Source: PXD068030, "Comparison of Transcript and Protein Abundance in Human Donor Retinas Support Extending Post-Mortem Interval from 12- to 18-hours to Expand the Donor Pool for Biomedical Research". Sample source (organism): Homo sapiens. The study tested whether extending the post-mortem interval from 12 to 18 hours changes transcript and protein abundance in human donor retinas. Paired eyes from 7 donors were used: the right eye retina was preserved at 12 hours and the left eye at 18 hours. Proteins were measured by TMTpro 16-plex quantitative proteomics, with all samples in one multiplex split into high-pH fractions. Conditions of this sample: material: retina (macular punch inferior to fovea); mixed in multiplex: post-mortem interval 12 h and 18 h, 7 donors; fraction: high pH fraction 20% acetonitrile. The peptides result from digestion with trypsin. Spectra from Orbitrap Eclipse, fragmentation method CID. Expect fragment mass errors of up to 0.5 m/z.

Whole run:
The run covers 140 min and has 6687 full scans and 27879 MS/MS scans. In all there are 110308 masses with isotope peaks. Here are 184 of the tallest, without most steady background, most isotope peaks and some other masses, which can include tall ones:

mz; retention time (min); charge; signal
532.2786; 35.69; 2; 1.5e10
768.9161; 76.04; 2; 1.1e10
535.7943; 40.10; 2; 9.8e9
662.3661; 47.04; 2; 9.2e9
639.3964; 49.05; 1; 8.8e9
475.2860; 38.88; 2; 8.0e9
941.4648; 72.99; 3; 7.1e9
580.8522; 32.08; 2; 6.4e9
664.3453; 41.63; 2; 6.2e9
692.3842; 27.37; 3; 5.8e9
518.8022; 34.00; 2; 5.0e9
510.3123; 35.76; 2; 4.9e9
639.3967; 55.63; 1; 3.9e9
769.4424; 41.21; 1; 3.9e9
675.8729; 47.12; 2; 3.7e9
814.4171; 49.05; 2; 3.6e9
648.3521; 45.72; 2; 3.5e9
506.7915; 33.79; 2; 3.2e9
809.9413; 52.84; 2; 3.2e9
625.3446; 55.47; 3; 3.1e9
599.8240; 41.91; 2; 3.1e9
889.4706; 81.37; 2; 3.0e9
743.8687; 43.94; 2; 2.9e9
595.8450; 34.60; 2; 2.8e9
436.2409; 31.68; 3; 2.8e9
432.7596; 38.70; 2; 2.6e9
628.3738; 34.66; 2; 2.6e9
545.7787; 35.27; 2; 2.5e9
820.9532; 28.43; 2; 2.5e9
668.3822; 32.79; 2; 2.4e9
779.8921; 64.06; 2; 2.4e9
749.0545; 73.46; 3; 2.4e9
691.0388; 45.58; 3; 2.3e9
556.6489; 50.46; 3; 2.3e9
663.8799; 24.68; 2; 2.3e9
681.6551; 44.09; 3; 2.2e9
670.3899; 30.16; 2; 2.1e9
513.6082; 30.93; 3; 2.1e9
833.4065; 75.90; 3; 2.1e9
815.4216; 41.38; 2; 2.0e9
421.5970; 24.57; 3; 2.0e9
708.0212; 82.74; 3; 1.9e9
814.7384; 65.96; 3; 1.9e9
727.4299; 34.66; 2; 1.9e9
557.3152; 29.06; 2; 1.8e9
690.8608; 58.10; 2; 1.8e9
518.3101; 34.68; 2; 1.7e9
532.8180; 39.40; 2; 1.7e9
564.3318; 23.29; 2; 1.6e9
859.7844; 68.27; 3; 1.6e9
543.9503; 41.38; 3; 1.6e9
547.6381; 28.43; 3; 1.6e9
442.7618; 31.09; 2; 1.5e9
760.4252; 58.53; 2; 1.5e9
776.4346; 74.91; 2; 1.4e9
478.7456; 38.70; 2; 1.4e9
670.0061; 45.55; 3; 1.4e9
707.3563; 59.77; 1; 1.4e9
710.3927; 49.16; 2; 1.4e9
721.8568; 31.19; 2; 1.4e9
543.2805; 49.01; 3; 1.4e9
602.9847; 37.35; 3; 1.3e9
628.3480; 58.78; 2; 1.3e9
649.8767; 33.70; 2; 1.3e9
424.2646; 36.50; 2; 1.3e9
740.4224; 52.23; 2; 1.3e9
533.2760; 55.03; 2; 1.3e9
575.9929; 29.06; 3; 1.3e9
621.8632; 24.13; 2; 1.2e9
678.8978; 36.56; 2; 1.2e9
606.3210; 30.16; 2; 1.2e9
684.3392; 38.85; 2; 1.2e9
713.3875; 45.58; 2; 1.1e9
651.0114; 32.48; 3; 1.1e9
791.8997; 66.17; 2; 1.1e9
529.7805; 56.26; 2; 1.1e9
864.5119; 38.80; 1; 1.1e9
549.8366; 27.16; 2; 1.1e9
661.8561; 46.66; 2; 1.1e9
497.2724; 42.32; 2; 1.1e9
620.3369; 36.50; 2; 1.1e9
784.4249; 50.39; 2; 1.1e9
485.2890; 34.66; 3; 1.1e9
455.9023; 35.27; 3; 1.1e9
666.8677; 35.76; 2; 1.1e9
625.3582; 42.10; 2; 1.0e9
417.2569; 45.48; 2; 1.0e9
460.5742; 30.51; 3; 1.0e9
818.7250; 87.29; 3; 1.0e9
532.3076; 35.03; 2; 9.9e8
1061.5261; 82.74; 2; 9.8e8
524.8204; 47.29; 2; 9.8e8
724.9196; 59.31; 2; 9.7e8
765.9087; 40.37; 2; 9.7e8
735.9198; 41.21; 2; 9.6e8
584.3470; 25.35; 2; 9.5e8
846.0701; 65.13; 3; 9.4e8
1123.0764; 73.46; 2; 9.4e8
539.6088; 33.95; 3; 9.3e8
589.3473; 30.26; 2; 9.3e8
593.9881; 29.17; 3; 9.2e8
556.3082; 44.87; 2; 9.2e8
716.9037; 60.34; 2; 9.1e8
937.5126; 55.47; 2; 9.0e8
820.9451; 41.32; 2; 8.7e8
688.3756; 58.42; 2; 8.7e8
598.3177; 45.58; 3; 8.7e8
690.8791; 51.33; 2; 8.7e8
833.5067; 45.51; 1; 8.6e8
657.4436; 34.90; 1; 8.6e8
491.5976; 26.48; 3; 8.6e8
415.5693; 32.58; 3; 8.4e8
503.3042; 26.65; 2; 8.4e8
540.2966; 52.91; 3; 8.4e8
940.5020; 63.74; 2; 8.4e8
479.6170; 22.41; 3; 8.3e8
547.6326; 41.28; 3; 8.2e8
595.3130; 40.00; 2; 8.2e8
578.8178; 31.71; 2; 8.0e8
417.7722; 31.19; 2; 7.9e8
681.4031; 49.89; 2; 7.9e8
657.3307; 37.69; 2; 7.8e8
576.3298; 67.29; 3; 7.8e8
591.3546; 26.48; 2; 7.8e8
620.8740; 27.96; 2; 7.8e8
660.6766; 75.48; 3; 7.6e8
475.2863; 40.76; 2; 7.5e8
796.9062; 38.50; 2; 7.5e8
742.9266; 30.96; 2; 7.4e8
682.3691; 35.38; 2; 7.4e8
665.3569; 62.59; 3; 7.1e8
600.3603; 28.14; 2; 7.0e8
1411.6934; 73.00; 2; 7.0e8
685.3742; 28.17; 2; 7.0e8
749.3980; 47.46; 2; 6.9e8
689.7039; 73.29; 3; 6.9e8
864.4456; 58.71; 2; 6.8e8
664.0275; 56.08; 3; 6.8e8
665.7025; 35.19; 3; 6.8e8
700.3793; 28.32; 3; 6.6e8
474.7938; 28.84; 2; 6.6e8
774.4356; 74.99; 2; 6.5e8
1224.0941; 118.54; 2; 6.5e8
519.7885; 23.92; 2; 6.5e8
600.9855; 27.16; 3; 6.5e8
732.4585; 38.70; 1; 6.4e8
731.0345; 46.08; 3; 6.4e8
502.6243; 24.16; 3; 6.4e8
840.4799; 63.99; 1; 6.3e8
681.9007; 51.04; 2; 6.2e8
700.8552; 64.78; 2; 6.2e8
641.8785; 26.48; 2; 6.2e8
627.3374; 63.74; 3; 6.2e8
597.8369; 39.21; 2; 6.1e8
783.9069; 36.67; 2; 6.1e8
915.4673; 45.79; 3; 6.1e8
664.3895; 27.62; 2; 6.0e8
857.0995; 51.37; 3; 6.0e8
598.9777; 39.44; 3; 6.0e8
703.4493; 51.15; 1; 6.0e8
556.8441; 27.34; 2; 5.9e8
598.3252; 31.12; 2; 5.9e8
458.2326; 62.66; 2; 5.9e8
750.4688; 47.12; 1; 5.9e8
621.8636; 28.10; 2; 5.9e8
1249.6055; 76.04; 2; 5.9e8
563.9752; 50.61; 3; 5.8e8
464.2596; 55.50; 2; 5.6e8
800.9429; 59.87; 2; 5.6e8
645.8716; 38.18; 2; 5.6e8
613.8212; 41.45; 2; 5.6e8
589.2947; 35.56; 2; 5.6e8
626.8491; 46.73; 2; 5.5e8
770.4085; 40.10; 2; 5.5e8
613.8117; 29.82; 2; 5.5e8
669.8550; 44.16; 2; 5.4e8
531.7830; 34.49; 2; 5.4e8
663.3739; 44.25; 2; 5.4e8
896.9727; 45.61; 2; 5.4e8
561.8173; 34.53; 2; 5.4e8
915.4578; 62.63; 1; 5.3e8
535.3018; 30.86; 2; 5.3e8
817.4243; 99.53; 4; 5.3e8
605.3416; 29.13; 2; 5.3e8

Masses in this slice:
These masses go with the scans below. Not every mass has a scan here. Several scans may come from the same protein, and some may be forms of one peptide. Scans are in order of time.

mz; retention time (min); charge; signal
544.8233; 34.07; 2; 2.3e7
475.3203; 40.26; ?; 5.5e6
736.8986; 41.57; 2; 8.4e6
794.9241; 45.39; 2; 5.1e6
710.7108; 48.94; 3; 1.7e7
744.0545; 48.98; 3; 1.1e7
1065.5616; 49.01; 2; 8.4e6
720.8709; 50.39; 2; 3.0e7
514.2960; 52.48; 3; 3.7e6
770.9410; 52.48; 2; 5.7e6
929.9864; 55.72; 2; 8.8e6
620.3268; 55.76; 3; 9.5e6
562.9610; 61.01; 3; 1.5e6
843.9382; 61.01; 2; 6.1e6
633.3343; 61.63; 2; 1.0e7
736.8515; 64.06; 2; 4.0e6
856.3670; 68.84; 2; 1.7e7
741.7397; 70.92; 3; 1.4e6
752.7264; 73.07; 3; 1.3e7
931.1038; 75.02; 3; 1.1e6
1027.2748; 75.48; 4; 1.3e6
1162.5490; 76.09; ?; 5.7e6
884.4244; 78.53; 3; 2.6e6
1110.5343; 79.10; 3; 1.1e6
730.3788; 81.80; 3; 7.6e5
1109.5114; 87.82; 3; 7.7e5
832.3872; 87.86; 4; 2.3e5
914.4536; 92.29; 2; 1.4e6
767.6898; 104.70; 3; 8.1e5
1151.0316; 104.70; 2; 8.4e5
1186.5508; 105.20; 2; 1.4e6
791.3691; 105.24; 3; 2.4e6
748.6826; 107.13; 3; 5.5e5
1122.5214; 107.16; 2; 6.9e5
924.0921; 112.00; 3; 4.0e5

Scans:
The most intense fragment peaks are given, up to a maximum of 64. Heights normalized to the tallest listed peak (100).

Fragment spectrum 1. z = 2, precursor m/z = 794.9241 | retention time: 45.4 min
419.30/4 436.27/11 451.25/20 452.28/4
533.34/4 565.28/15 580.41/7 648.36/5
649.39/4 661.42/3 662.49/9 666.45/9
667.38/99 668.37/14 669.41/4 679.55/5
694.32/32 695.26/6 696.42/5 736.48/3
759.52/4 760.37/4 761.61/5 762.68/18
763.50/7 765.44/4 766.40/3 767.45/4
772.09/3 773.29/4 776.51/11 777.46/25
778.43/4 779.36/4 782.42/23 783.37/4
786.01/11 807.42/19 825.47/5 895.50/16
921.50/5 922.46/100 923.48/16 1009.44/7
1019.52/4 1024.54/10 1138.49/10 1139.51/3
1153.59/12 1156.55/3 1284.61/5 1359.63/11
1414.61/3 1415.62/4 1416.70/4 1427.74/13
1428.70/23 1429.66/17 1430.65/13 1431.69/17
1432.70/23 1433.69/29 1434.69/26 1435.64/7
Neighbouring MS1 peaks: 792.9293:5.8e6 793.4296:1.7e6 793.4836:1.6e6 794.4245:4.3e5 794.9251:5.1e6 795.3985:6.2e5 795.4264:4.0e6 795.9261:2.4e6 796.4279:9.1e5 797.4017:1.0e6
Rank 1: [TMTpro]-MEELN[Deamidated]SEK[TMTpro], probability 99%
Source protein: Glycogen debranching enzyme (AGL, P35573)
Identified fragments: 436.27 b1, 451.25 y1, 452.28 y1 M+1, 565.28 b2, 580.41 y2, 666.45 a3, 667.38 y3, 668.37 y3 M+1, 694.32 b3, 695.26 b3 M+1, 765.44 y4-17, 782.42 y4, 783.37 y4 M+1, 786.01 precursor-18^2, 807.42 b4, 895.50 y5, 922.46 b5, 923.48 b5 M+1, 1009.44 b6, 1024.54 y6, 1138.49 b7, 1139.51 b7 M+1, 1153.59 y7

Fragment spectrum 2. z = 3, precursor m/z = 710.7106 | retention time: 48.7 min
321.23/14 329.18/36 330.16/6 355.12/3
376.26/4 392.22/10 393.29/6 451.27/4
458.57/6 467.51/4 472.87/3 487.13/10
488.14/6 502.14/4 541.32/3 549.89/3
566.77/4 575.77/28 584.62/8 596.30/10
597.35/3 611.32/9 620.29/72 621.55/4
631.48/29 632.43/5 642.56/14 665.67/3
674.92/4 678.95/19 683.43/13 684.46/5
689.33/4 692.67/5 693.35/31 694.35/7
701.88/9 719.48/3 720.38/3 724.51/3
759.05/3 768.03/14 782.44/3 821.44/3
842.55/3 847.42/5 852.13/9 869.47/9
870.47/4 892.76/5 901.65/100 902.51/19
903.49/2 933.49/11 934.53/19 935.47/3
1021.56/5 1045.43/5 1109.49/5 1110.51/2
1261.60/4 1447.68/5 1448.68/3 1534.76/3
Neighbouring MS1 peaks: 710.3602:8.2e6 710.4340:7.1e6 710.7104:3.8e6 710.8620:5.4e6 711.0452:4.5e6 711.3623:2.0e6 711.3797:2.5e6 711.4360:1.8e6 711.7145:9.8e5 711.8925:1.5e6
Rank 1: [TMTpro]-SATEPGPPGYSVSPAVPGR, probability 90%
Source protein: Hepatic and glial cell adhesion molecule (HEPACAM, Q14CZ8)
Identified fragments: 329.18 y3, 392.22 b1, 549.89 b9^2, 596.30 y6, 597.35 y6 M+1, 631.48 b10^2, 642.56 y13^2, 674.92 b11^2, 683.43 y7, 684.46 y7 M+1, 693.35 b4, 694.35 b4 M+1, 719.48 y15^2, 724.51 b12^2, 759.05 b13-18^2, 768.03 b13^2, 782.44 y8, 847.42 b6, 852.13 b15^2, 869.47 y9, 870.47 y9 M+1, 901.65 b16^2, 1261.60 b10, 1447.68 b12, 1448.68 b12 M+1, 1534.76 b13

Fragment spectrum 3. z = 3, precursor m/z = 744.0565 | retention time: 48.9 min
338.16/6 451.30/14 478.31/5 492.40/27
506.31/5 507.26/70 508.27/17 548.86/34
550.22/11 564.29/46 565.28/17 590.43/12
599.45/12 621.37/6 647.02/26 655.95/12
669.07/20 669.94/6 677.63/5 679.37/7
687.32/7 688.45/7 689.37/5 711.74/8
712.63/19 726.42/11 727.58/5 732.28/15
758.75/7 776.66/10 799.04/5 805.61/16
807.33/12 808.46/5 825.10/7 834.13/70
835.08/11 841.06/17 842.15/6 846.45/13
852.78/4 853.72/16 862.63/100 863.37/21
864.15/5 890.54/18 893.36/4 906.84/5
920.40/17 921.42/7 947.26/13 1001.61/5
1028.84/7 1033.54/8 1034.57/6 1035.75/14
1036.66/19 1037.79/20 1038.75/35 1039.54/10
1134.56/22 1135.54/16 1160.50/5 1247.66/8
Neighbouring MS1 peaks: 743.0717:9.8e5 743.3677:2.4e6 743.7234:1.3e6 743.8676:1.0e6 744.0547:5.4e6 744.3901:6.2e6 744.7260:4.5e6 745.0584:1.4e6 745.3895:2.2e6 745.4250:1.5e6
Rank 1: [TMTpro]-SDPNQHLTIIQDPEYR, probability 99%
Source protein: Glycogen debranching enzyme (AGL, P35573)
Identified fragments: 338.16 y2, 492.40 b6^2, 507.26 b2, 508.27 b2 M+1, 548.86 b7^2, 564.29 y4, 565.28 y4 M+1, 590.43 b8-18^2, 599.45 b8^2, 647.02 b9-18^2, 655.95 b9^2, 679.37 y5, 712.63 b10^2, 776.66 b11^2, 807.33 y6, 808.46 y6 M+1, 825.10 b12-18^2, 834.13 b12^2, 846.45 b5, 862.63 y14^2, 920.40 y7, 921.42 y7 M+1, 947.26 b14^2, 1028.84 b15^2, 1033.54 y8, 1034.57 y8 M+1, 1134.56 y9, 1135.54 y9 M+1, 1247.66 y10

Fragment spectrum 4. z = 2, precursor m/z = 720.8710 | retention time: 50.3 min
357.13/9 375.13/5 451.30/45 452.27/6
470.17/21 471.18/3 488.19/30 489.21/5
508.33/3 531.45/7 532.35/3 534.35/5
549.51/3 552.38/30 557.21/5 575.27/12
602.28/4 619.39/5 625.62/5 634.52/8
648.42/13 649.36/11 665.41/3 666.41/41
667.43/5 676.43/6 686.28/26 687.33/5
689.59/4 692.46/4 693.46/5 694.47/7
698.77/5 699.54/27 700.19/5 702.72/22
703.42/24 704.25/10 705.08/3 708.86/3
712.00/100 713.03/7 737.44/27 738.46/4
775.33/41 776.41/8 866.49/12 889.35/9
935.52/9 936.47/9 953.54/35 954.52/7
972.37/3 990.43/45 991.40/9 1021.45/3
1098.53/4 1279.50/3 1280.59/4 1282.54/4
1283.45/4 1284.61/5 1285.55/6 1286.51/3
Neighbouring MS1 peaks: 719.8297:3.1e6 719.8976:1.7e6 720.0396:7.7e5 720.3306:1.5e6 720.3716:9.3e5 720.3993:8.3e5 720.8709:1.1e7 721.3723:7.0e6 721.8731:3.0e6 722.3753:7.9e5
Rank 1: [Acetyl]-MNSLSEANTK[TMTpro], probability 99%
Source protein: Serpin B3 (SERPINB3, P29508) (or a close relative)
Identified fragments: 357.13 b3-18, 375.13 b3, 451.30 y1, 452.27 y1 M+1, 470.17 b4-18, 488.19 b4, 489.21 b4 M+1, 552.38 y2, 557.21 b5-18, 575.27 b5, 634.52 y9^2, 648.42 y3-18, 666.41 y3, 667.43 y3 M+1, 686.28 b6-18, 712.00 precursor-18^2, 737.44 y4, 738.46 y4 M+1, 775.33 b7, 776.41 b7 M+1, 866.49 y5, 889.35 b8, 935.52 y6-18, 953.54 y6, 954.52 y6 M+1, 972.37 b9-18, 990.43 b9, 991.40 b9 M+1

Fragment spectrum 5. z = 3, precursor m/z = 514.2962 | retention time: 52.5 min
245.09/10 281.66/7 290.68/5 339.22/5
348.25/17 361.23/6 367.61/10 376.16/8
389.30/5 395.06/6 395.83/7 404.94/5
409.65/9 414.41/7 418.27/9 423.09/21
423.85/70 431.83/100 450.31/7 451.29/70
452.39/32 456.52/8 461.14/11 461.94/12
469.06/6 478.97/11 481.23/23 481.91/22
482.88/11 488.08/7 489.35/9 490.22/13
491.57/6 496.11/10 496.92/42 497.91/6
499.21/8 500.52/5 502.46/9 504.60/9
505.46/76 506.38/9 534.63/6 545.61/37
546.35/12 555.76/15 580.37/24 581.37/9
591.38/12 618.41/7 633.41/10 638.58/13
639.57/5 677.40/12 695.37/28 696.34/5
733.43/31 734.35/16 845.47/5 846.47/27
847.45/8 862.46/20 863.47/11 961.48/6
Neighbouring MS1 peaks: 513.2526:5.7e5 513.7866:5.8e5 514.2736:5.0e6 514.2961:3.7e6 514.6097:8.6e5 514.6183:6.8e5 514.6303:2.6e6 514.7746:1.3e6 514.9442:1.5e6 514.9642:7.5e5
Rank 1: [TMTpro]-ALEDIDEK[TMTpro], probability 99%
Source protein: Nesprin-2 (SYNE2, Q8WXH0)
Identified fragments: 290.68 y2^2, 348.25 a1 or y3^2, 376.16 b1, 395.83 y4-18^2, 404.94 y4^2, 423.85 b5^2, 451.29 y1, 481.23 b6^2, 489.35 b2, 545.61 b7^2, 580.37 y2, 581.37 y2 M+1, 618.41 b3, 677.40 y3-18, 695.37 y3, 696.34 y3 M+1, 733.43 b4, 734.35 b4 M+1, 846.47 b5, 847.45 b5 M+1, 961.48 b6

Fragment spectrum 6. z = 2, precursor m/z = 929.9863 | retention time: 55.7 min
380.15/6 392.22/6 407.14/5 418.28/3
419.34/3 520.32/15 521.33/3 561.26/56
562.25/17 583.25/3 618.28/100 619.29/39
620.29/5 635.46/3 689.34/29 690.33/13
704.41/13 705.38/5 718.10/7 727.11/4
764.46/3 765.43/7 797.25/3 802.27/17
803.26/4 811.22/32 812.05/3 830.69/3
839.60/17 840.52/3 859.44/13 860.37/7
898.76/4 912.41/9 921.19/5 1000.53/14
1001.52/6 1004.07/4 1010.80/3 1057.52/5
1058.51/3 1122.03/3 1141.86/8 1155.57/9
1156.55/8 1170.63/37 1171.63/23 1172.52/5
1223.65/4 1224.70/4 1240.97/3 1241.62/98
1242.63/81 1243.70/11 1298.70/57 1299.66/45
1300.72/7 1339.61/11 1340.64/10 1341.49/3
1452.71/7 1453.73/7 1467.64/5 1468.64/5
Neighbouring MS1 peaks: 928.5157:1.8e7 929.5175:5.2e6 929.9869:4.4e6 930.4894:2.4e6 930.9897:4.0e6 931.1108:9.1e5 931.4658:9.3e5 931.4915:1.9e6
Rank 1: [TMTpro]-SQPSPQAGLAGPGPAGY, probability 99%
Source protein: Synaptojanin-1 (SYNJ1, O43426)
Identified fragments: 392.22 b1, 407.14 y4, 520.32 b2, 521.33 b2 M+1, 561.26 y6, 562.25 y6 M+1, 618.28 y7, 619.29 y7 M+1, 689.34 y8, 690.33 y8 M+1, 704.41 b4, 705.38 b4 M+1, 802.27 y9, 803.26 y9 M+1, 859.44 y10, 860.37 y10 M+1, 912.41 b6-17 or y11-18, 1000.53 b7, 1001.52 b7 M+1, 1057.52 b8, 1155.57 y13, 1156.55 y13 M+1, 1170.63 b9, 1171.63 b9 M+1, 1223.65 b10-18, 1224.70 b10-17, 1241.62 b10, 1242.63 y14, 1243.70 y14 M+1, 1298.70 b11, 1299.66 b11 M+1, 1339.61 y15, 1340.64 y15 M+1, 1452.71 b13, 1453.73 b13 M+1, 1467.64 y16, 1468.64 y16 M+1

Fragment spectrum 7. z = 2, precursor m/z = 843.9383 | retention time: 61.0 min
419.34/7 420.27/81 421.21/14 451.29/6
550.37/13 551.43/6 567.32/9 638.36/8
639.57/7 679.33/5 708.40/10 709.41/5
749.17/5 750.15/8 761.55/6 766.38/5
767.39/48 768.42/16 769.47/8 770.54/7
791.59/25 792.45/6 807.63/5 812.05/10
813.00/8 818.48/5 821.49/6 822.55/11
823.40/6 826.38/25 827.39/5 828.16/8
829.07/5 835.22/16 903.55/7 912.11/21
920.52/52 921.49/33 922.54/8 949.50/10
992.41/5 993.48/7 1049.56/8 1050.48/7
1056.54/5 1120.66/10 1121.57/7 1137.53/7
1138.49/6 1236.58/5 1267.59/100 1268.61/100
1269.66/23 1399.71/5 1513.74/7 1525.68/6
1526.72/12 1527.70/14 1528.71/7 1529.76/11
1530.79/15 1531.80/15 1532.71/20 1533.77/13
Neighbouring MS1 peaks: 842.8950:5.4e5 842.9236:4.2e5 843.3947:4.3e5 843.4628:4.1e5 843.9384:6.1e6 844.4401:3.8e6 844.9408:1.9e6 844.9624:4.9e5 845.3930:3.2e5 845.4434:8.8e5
Rank 1: [TMTpro]-N[Deamidated]FAEPGSEVYLR, probability 99%
Source protein: Glycogen debranching enzyme (AGL, P35573)
Identified fragments: 420.27 b1, 421.21 b1 M+1, 451.29 y3, 550.37 y4, 551.43 y4 M+1, 567.32 b2, 638.36 b3, 679.33 y5, 766.38 y6, 767.39 b4, 768.42 b4 M+1, 835.22 precursor-18^2, 920.52 y8, 1049.56 y9, 1120.66 y10, 1121.57 y10 M+1, 1137.53 b8, 1138.49 b8 M+1, 1236.58 b9, 1267.59 y11, 1268.61 y11 M+1, 1399.71 b10

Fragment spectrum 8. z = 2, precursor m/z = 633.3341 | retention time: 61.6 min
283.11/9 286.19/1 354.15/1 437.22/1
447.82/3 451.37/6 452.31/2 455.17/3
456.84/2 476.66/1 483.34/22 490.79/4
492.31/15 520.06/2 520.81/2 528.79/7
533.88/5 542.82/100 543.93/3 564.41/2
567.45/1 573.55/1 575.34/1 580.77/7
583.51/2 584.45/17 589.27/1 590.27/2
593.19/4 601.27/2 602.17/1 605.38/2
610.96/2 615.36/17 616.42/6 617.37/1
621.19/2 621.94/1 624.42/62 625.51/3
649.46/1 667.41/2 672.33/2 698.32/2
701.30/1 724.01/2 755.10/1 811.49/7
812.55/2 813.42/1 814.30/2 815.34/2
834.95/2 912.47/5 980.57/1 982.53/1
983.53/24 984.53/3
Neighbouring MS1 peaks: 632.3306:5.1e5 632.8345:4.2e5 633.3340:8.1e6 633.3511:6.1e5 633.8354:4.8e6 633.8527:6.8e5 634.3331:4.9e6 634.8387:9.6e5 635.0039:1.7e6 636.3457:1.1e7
Rank 1: [TMTpro]-YTEITATY, probability 95%
Source protein: Glycogen debranching enzyme (AGL, P35573)
Identified fragments: 283.11 y2, 455.17 y4, 624.42 precursor-18^2, 811.49 b4, 812.55 b4 M+1, 912.47 b5, 983.53 b6, 984.53 b6 M+1

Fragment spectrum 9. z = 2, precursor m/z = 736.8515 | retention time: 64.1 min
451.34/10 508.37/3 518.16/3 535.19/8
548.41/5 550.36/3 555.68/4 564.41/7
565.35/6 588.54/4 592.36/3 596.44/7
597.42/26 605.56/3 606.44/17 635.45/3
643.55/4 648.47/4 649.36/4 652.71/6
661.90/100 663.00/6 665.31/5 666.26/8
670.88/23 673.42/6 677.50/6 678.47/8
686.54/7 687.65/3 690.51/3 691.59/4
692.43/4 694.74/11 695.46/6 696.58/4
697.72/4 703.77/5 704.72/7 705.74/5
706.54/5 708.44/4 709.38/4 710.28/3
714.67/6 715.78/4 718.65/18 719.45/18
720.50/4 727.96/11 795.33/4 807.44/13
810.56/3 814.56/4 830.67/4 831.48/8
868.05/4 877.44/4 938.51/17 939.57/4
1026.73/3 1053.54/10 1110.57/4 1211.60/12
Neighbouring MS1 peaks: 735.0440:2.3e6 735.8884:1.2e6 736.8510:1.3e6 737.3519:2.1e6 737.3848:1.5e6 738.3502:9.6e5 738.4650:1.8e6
Rank 1: [TMTpro]-LM[Oxidation]IEMDGTEN, probability 99%
Source protein: Alpha-enolase (ENO1, P06733)
Identified fragments: 518.16 y5-17, 535.19 y5, 565.35 b2, 666.26 y6, 678.47 b3, 727.96 precursor-18^2, 795.33 y7, 807.44 b4, 938.51 b5, 939.57 b5 M+1, 1053.54 b6, 1110.57 b7, 1211.60 b8

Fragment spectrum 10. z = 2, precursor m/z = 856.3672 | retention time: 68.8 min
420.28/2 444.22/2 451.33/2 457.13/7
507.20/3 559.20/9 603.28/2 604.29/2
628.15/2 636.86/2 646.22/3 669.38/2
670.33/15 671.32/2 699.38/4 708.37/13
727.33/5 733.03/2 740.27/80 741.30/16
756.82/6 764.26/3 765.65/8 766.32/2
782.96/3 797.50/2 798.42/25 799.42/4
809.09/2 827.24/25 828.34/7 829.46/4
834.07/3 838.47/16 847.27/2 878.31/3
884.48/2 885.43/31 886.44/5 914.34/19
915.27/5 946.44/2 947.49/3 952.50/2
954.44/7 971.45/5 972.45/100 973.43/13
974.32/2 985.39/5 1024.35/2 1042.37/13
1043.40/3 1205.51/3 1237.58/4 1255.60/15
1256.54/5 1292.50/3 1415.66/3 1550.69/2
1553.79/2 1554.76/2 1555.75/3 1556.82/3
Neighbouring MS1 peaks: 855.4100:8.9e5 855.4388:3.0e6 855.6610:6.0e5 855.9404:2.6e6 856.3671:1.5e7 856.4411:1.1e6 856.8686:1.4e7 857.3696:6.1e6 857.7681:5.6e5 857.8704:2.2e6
Rank 1: [TMTpro]-DSYGASSPWC[Carbamidomethyl]DY, probability 99%
Source protein: Glycogen debranching enzyme (AGL, P35573)
Identified fragments: 420.28 b1, 457.13 y3, 507.20 b2, 670.33 b3, 671.32 b3 M+1, 699.38 a4, 727.33 b4, 740.27 y5, 741.30 y5 M+1, 798.42 b5, 799.42 b5 M+1, 827.24 y6, 828.34 y6 M+1, 885.43 b6, 886.44 b6 M+1, 914.34 y7, 915.27 y7 M+1, 954.44 b7-18, 972.45 b7, 973.43 b7 M+1, 985.39 y8, 1024.35 y9-18, 1042.37 y9, 1043.40 y9 M+1, 1205.51 y10, 1237.58 b9-18, 1255.60 b9, 1256.54 b9 M+1, 1292.50 y11, 1415.66 b10

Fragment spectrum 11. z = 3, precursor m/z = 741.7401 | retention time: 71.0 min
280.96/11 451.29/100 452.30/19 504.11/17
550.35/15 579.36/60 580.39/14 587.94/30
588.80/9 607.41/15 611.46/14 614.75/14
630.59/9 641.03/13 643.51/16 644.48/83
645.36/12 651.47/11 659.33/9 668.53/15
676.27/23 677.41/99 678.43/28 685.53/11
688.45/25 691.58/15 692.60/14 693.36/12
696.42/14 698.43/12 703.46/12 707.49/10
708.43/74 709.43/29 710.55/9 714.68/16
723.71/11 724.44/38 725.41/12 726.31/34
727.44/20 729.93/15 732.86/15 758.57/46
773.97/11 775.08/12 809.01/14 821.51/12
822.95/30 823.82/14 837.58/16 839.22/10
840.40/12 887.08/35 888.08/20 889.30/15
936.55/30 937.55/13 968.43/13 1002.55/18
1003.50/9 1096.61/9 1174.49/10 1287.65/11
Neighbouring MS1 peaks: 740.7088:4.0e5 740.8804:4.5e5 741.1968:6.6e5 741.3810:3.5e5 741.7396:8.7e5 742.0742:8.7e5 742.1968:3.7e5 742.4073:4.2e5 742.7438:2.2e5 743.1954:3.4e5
Rank 1: [TMTpro]-DASVPDIDGIDIEQK[TMTpro], probability 99%
Source protein: Lysosomal-trafficking regulator (LYST, Q99698)
Identified fragments: 451.29 y1, 452.30 y1 M+1, 550.35 a3 or b8-18^2, 579.36 y2, 580.39 y2 M+1, 587.94 b9^2, 611.46 y8^2, 644.48 b10^2, 677.41 b4, 678.43 b4 M+1, 708.43 y3, 709.43 y3 M+1, 758.57 b12^2, 773.97 y11^2, 821.51 y4, 822.95 b13^2, 887.08 b14^2, 936.55 y5, 937.55 y5 M+1, 1002.55 b7, 1003.50 b7 M+1, 1287.65 b10

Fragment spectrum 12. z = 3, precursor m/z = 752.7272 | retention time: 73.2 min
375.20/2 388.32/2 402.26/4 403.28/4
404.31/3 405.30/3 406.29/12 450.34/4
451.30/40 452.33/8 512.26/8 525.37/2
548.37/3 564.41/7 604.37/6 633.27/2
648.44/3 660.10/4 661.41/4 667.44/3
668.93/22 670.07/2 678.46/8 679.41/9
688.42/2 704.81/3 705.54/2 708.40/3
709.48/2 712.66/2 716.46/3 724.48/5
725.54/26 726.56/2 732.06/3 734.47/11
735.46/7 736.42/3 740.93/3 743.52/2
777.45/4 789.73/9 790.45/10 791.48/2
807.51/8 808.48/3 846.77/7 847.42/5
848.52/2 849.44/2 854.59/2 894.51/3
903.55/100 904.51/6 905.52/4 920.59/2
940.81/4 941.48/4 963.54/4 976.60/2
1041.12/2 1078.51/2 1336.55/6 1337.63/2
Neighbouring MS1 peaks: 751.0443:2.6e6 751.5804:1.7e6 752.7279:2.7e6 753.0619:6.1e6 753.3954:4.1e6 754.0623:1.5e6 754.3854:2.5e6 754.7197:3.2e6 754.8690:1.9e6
Rank 1: [TMTpro]-QTNEWDEEIENLK[TMTpro], probability 99%
Source protein: Nesprin-2 (SYNE2, Q8WXH0)
Identified fragments: 405.30 a1, 451.30 y1, 452.33 y1 M+1, 525.37 y6^2, 564.41 y2, 604.37 b7^2, 648.44 b3, 661.41 y3-17, 668.93 b8^2, 678.46 y3, 725.54 b9^2, 777.45 b4, 789.73 b10^2, 807.51 y4, 808.48 y4 M+1, 903.55 b12^2, 920.59 y5, 963.54 b5, 1078.51 b6, 1336.55 b8, 1337.63 b8 M+1

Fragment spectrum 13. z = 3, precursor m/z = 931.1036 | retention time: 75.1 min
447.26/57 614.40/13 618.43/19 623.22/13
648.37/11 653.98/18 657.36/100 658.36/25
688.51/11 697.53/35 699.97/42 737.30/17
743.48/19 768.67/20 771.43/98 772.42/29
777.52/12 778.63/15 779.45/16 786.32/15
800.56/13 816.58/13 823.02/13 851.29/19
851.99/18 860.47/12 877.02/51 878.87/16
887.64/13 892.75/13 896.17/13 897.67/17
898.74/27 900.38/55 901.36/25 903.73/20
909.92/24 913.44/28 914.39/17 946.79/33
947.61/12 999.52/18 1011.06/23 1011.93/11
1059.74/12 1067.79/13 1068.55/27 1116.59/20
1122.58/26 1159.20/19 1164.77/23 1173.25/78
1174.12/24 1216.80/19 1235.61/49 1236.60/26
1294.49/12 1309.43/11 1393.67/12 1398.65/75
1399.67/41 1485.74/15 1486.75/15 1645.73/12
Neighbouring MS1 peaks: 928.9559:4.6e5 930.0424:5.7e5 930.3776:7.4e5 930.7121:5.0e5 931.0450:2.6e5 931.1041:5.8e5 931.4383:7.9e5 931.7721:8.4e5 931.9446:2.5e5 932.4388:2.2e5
Rank 1: [TMTpro]-VLMEDDDLYSC[Carbamidomethyl]M[Oxidation]VENPISQGR, probability 99%
Source protein: Hepatic and glial cell adhesion molecule (HEPACAM, Q14CZ8)
Identified fragments: 447.26 y4, 648.37 b3, 653.98 y11^2, 657.36 y6, 658.36 y6 M+1, 697.53 y12^2, 699.97 b9^2, 743.48 b10^2, 771.43 y7, 772.42 y7 M+1, 777.52 b4, 892.75 y15^2, 900.38 y8, 901.36 y8 M+1, 946.79 b13^2, 999.52 y9, 1011.06 b14^2, 1116.59 b16^2, 1122.58 b7, 1173.25 b17^2, 1216.80 b18^2, 1235.61 b8, 1236.60 b8 M+1, 1309.43 b20^2, 1393.67 y12, 1398.65 b9, 1399.67 b9 M+1, 1485.74 b10, 1486.75 b10 M+1, 1645.73 b11

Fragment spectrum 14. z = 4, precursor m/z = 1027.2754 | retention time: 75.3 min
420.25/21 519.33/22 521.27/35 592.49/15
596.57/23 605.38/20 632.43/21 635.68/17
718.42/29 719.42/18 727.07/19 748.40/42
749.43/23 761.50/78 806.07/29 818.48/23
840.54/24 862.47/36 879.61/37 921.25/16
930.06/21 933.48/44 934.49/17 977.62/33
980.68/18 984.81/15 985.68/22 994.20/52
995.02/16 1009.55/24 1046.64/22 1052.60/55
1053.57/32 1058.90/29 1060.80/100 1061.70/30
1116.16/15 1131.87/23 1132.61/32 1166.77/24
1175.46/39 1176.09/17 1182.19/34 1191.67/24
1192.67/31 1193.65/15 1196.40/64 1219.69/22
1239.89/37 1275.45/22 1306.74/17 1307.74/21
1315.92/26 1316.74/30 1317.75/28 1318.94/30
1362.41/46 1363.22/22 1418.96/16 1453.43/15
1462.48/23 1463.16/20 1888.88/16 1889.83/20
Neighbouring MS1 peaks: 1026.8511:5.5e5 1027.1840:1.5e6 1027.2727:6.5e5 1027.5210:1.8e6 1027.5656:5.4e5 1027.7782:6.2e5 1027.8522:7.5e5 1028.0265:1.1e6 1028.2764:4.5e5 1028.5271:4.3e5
Rank 1: [TMTpro]-TDPSLDLHSLSSAETQPAQEELREDPDFEIK[TMTpro], probability 99%
Source protein: Protein 4.1 (EPB41, P11171)
Identified fragments: 521.27 b2, 592.49 b8^2, 727.07 y9^2 or b11-18^2, 818.48 b5, 840.54 y4, 879.61 b14^2 or y20^3, 921.25 b15-18^2, 930.06 b15^2, 933.48 b6, 934.49 b6 M+1, 980.68 b24^3, 994.20 b16^2, 1046.64 b7, 1052.60 y6, 1053.57 y6 M+1, 1058.90 y25^3, 1060.80 y15^2, 1175.46 y17^2, 1196.40 y29^3, 1239.89 y18^2, 1275.45 y19^2, 1318.94 y20^2, 1362.41 y21^2, 1418.96 y22^2, 1453.43 y23-18^2, 1462.48 y23^2

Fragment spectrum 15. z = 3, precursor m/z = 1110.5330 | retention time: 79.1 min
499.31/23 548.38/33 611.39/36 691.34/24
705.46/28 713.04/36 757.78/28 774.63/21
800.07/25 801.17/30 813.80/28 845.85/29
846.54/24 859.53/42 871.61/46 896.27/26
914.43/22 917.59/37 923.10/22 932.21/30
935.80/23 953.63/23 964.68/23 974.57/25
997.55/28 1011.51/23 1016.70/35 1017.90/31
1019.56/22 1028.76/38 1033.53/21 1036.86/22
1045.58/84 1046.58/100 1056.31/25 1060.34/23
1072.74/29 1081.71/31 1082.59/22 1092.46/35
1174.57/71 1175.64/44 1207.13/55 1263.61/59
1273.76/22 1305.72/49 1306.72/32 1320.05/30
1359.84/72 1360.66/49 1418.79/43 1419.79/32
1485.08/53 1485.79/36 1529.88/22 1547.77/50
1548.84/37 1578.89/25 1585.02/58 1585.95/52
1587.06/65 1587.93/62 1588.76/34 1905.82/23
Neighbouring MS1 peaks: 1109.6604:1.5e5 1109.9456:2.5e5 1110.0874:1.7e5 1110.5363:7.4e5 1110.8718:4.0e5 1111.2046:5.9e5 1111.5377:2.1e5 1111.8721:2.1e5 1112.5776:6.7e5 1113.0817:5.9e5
Rank 1: [TMTpro]-K[TMTpro]EEENADSDDEGELQDLLSQDWR, probability 99%
Source protein: Zinc finger protein 830 (ZNF830, Q96NB3)
Identified fragments: 691.34 y5, 713.04 b7^2, 813.80 b9^2, 871.61 b10^2, 917.59 y7, 935.80 b11^2, 953.63 y16^2, 964.68 b12^2, 1028.76 b13^2, 1046.58 y18^2, 1207.13 b16^2, 1263.61 b17^2, 1273.76 y10, 1320.05 b18^2, 1418.79 b20-18^2, 1485.08 b21^2, 1905.82 y16

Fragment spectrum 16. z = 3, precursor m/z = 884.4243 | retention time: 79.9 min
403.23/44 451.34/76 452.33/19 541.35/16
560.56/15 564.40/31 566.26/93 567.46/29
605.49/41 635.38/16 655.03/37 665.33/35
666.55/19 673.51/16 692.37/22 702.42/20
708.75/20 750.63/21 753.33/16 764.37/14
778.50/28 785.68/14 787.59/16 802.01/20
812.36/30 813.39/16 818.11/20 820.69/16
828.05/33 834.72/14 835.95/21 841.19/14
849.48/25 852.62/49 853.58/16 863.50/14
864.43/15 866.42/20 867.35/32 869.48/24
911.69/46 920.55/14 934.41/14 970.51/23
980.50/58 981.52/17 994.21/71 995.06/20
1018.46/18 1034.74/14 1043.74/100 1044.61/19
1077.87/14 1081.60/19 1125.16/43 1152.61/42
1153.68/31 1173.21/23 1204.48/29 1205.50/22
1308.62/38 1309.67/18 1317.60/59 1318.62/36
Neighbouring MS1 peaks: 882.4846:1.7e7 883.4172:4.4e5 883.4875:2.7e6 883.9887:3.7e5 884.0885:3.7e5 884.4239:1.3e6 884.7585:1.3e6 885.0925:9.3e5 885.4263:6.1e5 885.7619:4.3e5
Rank 1: [TMTpro]-DEGFNITAGVDEETGFVYGGNR, probability 99%
Source protein: Glycogen debranching enzyme (AGL, P35573)
Identified fragments: 403.23 y4, 566.26 y5, 567.46 y5 M+1, 665.33 y6, 750.63 y14^2, 753.33 b4, 812.36 y7, 813.39 y7 M+1, 849.48 b5-18, 867.35 b5, 869.48 y8, 911.69 b15-18^2, 920.55 b15^2, 970.51 y9, 980.50 b6, 981.52 b6 M+1, 994.21 b16^2, 1043.74 b17^2, 1081.60 b7, 1125.16 b18^2, 1152.61 b8, 1173.21 b20-18^2, 1308.62 b10, 1309.67 b10 M+1

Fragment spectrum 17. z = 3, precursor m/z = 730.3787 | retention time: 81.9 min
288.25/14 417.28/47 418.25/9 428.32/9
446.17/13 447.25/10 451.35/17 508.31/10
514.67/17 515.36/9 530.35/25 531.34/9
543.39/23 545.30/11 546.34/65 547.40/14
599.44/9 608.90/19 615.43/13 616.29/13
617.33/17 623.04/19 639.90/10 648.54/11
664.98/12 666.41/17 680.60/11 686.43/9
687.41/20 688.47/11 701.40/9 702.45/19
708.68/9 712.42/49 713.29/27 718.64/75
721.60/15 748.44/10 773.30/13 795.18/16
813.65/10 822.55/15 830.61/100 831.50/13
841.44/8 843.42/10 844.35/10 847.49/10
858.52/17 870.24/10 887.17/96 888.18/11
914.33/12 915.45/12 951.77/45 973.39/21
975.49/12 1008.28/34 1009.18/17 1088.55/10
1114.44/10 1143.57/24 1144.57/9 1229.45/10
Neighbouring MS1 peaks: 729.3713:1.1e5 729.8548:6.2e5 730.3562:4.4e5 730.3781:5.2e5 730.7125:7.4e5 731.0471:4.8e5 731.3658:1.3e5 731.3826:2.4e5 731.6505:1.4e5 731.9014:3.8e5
Rank 1: [TMTpro]-AAVPSGASTGIY[Phospho]EALELR, probability 70%; alternatively [TMTpro]-AAVPSGAST[Phospho]GIYEALELR, probability 15%; alternatively [TMTpro]-AAVPSGAS[Phospho]TGIYEALELR, probability 15%
Source protein: Alpha-enolase (ENO1, P06733) (or a close relative)
Identified fragments for the leading candidate: 288.25 y2, 417.28 y3, 418.25 y3 M+1, 530.35 y4, 531.34 y4 M+1, 546.34 b3, 547.40 b3 M+1, 608.90 b11^2, 615.43 a4, 623.04 y10^2, 666.41 y11^2, 712.42 b5-18 or y6-18, 795.18 b13^2, 822.55 y15^2, 830.61 b14^2, 858.52 b7, 887.17 b15^2, 951.77 b16^2, 973.39 y7, 1008.28 b17^2, 1143.57 y9, 1144.57 y9 M+1

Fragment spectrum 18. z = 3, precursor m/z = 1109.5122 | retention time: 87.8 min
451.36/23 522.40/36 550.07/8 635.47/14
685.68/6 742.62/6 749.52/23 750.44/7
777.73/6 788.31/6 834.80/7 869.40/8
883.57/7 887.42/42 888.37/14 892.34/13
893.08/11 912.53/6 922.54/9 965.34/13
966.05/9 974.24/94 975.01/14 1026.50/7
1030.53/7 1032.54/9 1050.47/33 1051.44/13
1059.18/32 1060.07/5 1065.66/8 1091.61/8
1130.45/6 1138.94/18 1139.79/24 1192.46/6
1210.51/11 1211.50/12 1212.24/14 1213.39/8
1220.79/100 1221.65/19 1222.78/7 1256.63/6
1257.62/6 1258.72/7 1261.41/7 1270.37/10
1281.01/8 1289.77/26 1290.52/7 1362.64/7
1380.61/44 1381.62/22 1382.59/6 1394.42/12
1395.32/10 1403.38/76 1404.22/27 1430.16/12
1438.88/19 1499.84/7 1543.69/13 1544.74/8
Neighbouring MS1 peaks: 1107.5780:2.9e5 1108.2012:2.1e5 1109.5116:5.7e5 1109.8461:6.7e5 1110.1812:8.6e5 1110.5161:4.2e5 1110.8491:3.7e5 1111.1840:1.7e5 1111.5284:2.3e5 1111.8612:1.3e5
Rank 1: TLDPDDMVYC[Carbamidomethyl]GIYDNALDNDNYNLAK[TMTpro], probability 99%
Source protein: Glycogen debranching enzyme (AGL, P35573)
Identified fragments: 451.36 y1, 522.40 y2, 635.47 y3, 742.62 y10^2, 749.52 y4, 750.44 y4 M+1, 788.31 b7, 869.40 b8-18, 883.57 y13-18^2, 887.42 b8, 888.37 b8 M+1, 892.34 y13^2, 912.53 y5, 922.54 b16^2, 974.24 y14^2, 1026.50 y6, 1030.53 y15^2, 1032.54 b9-18, 1050.47 b9, 1051.44 b9 M+1, 1059.18 y16^2, 1138.94 y17^2, 1192.46 b10-18, 1210.51 b10, 1220.79 y18^2, 1270.37 y19^2, 1289.77 b22^2, 1362.64 b12-18, 1380.61 b12, 1381.62 b12 M+1, 1403.38 b24^2, 1438.88 b25^2, 1543.69 b13, 1544.74 b13 M+1

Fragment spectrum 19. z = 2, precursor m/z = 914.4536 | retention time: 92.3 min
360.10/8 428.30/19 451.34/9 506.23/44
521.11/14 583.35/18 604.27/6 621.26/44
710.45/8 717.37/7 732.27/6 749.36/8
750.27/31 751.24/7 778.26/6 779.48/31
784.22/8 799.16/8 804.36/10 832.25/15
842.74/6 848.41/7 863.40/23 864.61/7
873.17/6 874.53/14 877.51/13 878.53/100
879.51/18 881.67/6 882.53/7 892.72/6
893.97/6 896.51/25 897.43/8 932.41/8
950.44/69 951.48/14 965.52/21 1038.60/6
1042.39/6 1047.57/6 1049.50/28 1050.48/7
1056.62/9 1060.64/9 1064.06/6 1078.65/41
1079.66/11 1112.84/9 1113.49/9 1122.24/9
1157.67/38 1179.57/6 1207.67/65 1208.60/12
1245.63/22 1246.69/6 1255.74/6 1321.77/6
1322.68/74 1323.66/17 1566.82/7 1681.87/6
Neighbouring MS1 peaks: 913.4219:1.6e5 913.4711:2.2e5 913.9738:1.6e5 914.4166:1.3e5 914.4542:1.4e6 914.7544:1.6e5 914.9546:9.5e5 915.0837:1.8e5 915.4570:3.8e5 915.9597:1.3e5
Rank 1: [TMTpro]-DYPVVSIEDPFDQ, probability 99%
Source protein: Alpha-enolase (ENO1, P06733) (or a close relative)
Identified fragments: 506.23 y4, 583.35 b2, 604.27 y5-17, 621.26 y5, 732.27 y6-18, 750.27 y6, 751.24 y6 M+1, 779.48 b4, 863.40 y7, 878.53 b5, 879.51 b5 M+1, 932.41 y8-18, 950.44 y8, 951.48 y8 M+1, 965.52 b6, 1049.50 y9, 1050.48 y9 M+1, 1060.64 b7-18, 1078.65 b7, 1079.66 b7 M+1, 1207.67 b8, 1208.60 b8 M+1, 1245.63 y11, 1246.69 y11 M+1, 1322.68 b9, 1323.66 b9 M+1, 1566.82 b11, 1681.87 b12

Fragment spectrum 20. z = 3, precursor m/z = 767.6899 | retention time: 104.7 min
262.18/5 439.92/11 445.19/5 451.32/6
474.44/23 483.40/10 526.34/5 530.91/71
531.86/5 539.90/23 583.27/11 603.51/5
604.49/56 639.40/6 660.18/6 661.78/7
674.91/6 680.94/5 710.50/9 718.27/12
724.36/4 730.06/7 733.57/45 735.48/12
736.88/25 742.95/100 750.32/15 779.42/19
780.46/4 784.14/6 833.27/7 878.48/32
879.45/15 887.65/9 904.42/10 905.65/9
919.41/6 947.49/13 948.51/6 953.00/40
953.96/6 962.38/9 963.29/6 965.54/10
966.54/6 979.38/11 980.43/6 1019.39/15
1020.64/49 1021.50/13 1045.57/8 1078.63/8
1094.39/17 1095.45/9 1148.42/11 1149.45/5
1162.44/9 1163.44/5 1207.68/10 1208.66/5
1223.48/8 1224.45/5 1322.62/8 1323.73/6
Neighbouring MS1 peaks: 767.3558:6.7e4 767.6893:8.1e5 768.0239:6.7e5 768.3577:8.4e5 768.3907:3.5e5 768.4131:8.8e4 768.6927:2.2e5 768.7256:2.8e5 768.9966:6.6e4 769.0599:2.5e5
Relative to scan 19, the neutral mass is about 473.16 Da heavier. The peaks in common include scan 19's b2, b4, b5, b6, b7, b8 and b9. Shifted by that mass: scan 19's y4 to 979.38 (y8 here), y5 to 1094.39 (y9 here), y6 to 1223.48 (y10 here).
Rank 1: [TMTpro]-DYPVVSIEDPFDQDDWG, probability 99%
Source protein: Alpha-enolase (ENO1, P06733)
Identified fragments: 262.18 y2, 439.92 b5^2, 483.40 b6^2, 539.90 b7^2, 583.27 b2, 604.49 b8^2, 661.78 b9^2, 710.50 b10^2, 718.27 y6-17, 779.42 b4, 780.46 b4 M+1, 784.14 b11^2, 878.48 b5, 879.45 b5 M+1, 947.49 b6-18, 948.51 b6-18 M+1, 962.38 y8-17, 963.29 y8-17 M+1, 965.54 b6, 966.54 b6 M+1, 979.38 y8, 980.43 y8 M+1, 1020.64 b15^2, 1078.63 b7, 1094.39 y9, 1095.45 y9 M+1, 1207.68 b8, 1208.66 b8 M+1, 1223.48 y10, 1224.45 y10 M+1, 1322.62 b9, 1323.73 b9 M+1

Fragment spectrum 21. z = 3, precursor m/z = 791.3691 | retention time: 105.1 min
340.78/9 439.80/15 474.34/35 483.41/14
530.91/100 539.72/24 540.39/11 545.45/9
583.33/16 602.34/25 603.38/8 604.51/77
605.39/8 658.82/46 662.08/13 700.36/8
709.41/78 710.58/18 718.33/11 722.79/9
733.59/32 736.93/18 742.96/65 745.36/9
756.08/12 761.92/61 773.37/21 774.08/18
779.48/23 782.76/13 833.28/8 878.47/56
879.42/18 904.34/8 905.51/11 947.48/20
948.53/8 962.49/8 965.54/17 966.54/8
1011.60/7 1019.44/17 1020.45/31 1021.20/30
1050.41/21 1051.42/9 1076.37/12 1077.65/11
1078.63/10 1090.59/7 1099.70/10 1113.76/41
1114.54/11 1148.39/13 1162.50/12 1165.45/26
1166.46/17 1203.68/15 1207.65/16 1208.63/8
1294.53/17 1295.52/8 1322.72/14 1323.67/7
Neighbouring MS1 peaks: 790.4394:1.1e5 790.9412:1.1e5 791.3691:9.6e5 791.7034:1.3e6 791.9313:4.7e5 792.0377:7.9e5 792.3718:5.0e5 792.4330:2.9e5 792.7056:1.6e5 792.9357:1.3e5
Compared with scan 20, the neutral mass is about 71.04 Da heavier. The peaks in common include scan 20's b4, b5, b6, b8, b8^2, b9, b9^2 and b15^2. Shifted by that mass: scan 20's y8 to 1050.41 (y9 here), y9 to 1165.45 (y10 here), y10 to 1294.53 (y11 here).
Rank 1: [TMTpro]-DYPVVSIEDPFDQDDWGA, probability 90%
Source protein: Alpha-enolase (ENO1, P06733)
Identified fragments: 583.33 b2, 604.51 b8^2, 662.08 b9^2, 779.48 b4, 878.47 b5, 879.42 b5 M+1, 905.51 b13^2, 947.48 b6-18, 948.53 b6-18 M+1, 965.54 b6, 966.54 b6 M+1, 1011.60 b15-18^2, 1020.45 b15^2, 1050.41 y9, 1051.42 y9 M+1, 1113.76 b16^2, 1148.39 y10-17, 1165.45 y10, 1166.46 y10 M+1, 1207.65 b8, 1208.63 b8 M+1, 1294.53 y11, 1295.52 y11 M+1, 1322.72 b9, 1323.67 b9 M+1

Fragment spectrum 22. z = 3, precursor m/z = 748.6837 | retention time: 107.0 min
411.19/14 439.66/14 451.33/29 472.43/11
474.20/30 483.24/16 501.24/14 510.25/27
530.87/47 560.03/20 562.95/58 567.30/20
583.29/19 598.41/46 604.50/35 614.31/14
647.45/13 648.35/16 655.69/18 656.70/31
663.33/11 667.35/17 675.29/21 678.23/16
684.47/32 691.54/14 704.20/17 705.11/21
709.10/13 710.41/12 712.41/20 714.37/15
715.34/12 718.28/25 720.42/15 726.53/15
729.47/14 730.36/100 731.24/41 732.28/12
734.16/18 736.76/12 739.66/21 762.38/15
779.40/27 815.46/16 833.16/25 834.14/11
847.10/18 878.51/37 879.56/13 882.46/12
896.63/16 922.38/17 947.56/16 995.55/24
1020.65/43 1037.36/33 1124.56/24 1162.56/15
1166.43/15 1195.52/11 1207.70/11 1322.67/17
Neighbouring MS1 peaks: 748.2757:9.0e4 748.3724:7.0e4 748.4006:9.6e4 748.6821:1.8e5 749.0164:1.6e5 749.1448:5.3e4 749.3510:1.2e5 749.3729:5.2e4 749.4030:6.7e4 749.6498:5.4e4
Against scan 20, this peptide measures about 57.02 Da lighter. The peaks in common include scan 20's b2, b4, b5, b8, b8^2, b9, b10^2 and b15^2. Moved by the same mass: that scan's y8 to 922.38 (y7 here), y9 to 1037.36 (y8 here), y10 to 1166.43 (y9 here).
Rank 1: [TMTpro]-DYPVVSIEDPFDQDDW, probability 99%
Source protein: Alpha-enolase (ENO1, P06733) (or a close relative)
Identified fragments: 562.95 y4, 583.29 b2, 604.50 b8^2, 678.23 y5, 710.41 b10^2, 779.40 b4, 878.51 b5, 879.56 b5 M+1, 896.63 b13-18^2, 922.38 y7, 947.56 b6-18, 1020.65 b15^2, 1037.36 y8, 1166.43 y9, 1207.70 b8, 1322.67 b9

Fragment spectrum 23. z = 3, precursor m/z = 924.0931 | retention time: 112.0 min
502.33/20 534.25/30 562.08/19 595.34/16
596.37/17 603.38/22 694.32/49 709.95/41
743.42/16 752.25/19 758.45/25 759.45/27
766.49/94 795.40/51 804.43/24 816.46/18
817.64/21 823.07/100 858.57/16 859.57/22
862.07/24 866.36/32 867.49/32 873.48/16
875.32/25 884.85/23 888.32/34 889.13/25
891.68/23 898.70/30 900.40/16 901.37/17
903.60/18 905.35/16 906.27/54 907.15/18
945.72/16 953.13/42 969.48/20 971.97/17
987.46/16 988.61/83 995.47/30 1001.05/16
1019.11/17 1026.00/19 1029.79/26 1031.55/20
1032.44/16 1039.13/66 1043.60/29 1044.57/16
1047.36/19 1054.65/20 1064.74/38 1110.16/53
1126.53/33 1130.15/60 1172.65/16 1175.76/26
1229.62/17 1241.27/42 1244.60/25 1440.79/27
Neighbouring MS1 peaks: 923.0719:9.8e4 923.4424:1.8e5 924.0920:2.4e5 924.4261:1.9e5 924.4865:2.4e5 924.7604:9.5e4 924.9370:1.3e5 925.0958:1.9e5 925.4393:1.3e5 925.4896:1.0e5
Rank 1: [TMTpro]-EYGFTEEEEIIMEATC[Carbamidomethyl]LMDR, probability 90%
Source protein: Nesprin-2 (SYNE2, Q8WXH0)
Identified fragments: 534.25 y4, 694.32 y5, 766.49 b10^2, 795.40 y6, 823.07 b11^2, 866.36 y7, 888.32 b12^2, 953.13 b13^2, 988.61 b14^2, 995.47 y8, 1031.55 b6, 1032.44 b6 M+1, 1039.13 b15^2, 1110.16 b16-18^2, 1126.53 y9, 1175.76 b17^2, 1241.27 b18^2

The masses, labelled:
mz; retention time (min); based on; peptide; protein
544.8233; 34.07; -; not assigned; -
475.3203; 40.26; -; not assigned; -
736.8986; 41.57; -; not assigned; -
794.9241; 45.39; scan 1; [TMTpro]-MEELN[Deamidated]SEK[TMTpro]; AGL
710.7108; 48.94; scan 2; [TMTpro]-SATEPGPPGYSVSPAVPGR; HEPACAM
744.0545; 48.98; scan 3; [TMTpro]-SDPNQHLTIIQDPEYR; AGL
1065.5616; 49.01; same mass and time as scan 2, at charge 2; [TMTpro]-SATEPGPPGYSVSPAVPGR; HEPACAM
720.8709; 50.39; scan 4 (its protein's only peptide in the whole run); [Acetyl]-MNSLSEANTK[TMTpro]; SERPINB3 (or a close relative) (rests on one peptide)
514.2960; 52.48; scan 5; [TMTpro]-ALEDIDEK[TMTpro]; SYNE2
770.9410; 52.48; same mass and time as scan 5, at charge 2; [TMTpro]-ALEDIDEK[TMTpro]; SYNE2
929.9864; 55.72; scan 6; [TMTpro]-SQPSPQAGLAGPGPAGY; SYNJ1
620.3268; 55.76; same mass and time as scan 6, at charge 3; [TMTpro]-SQPSPQAGLAGPGPAGY; SYNJ1
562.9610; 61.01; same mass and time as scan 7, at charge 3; [TMTpro]-N[Deamidated]FAEPGSEVYLR; AGL
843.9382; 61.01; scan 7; [TMTpro]-N[Deamidated]FAEPGSEVYLR; AGL
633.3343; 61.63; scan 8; [TMTpro]-YTEITATY; AGL
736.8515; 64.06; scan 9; [TMTpro]-LM[Oxidation]IEMDGTEN; ENO1
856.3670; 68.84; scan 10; [TMTpro]-DSYGASSPWC[Carbamidomethyl]DY; AGL
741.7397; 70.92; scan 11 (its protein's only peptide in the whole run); [TMTpro]-DASVPDIDGIDIEQK[TMTpro]; LYST (rests on one peptide)
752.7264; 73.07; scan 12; [TMTpro]-QTNEWDEEIENLK[TMTpro]; SYNE2
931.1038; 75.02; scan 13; [TMTpro]-VLMEDDDLYSC[Carbamidomethyl]M[Oxidation]VENPISQGR; HEPACAM
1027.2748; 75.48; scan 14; [TMTpro]-TDPSLDLHSLSSAETQPAQEELREDPDFEIK[TMTpro]; EPB41
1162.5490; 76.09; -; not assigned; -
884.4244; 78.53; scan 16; [TMTpro]-DEGFNITAGVDEETGFVYGGNR; AGL
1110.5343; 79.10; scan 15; [TMTpro]-K[TMTpro]EEENADSDDEGELQDLLSQDWR; ZNF830
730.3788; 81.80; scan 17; [TMTpro]-AAVPSGASTGIY[Phospho]EALELR (site uncertain); ENO1 (or a close relative)
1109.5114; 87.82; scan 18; TLDPDDMVYC[Carbamidomethyl]GIYDNALDNDNYNLAK[TMTpro]; AGL
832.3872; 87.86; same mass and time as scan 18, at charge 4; TLDPDDMVYC[Carbamidomethyl]GIYDNALDNDNYNLAK[TMTpro]; AGL
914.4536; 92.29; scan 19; [TMTpro]-DYPVVSIEDPFDQ; ENO1 (or a close relative)
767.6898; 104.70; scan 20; [TMTpro]-DYPVVSIEDPFDQDDWG; ENO1
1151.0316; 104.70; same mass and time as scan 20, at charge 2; [TMTpro]-DYPVVSIEDPFDQDDWG; ENO1
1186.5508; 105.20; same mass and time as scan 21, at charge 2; [TMTpro]-DYPVVSIEDPFDQDDWGA; ENO1
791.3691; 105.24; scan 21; [TMTpro]-DYPVVSIEDPFDQDDWGA; ENO1
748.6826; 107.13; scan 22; [TMTpro]-DYPVVSIEDPFDQDDW; ENO1 (or a close relative)
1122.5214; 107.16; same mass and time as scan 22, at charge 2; [TMTpro]-DYPVVSIEDPFDQDDW; ENO1 (or a close relative)
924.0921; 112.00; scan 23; [TMTpro]-EYGFTEEEEIIMEATC[Carbamidomethyl]LMDR; SYNE2

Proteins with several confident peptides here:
- Scans 1, 3, 7, 8, 10, 16 and 18: 7 peptides of Glycogen debranching enzyme (AGL, P35573). These scans cover residues 327-342, 378-385, 470-481, 512-519, 1232-1253, 1364-1375 and 1416-1441 of its 1532 residues.
- Scans 2 and 13: 2 peptides of Hepatic and glial cell adhesion molecule (HEPACAM, Q14CZ8). These scans cover residues 207-227 and 331-349 of its 416 residues.
- Scans 5, 12 and 23: 3 peptides of Nesprin-2 (SYNE2, Q8WXH0). These scans cover residues 2002-2021, 3667-3674 and 3997-4009 of its 6885 residues.
- Scans 9, 17, 19, 20, 21 and 22: 6 peptides of Alpha-enolase (ENO1, P06733). These scans cover residues 33-50, 93-102 and 286-303 of its 434 residues. 3 of the peptides could also come from a close relative.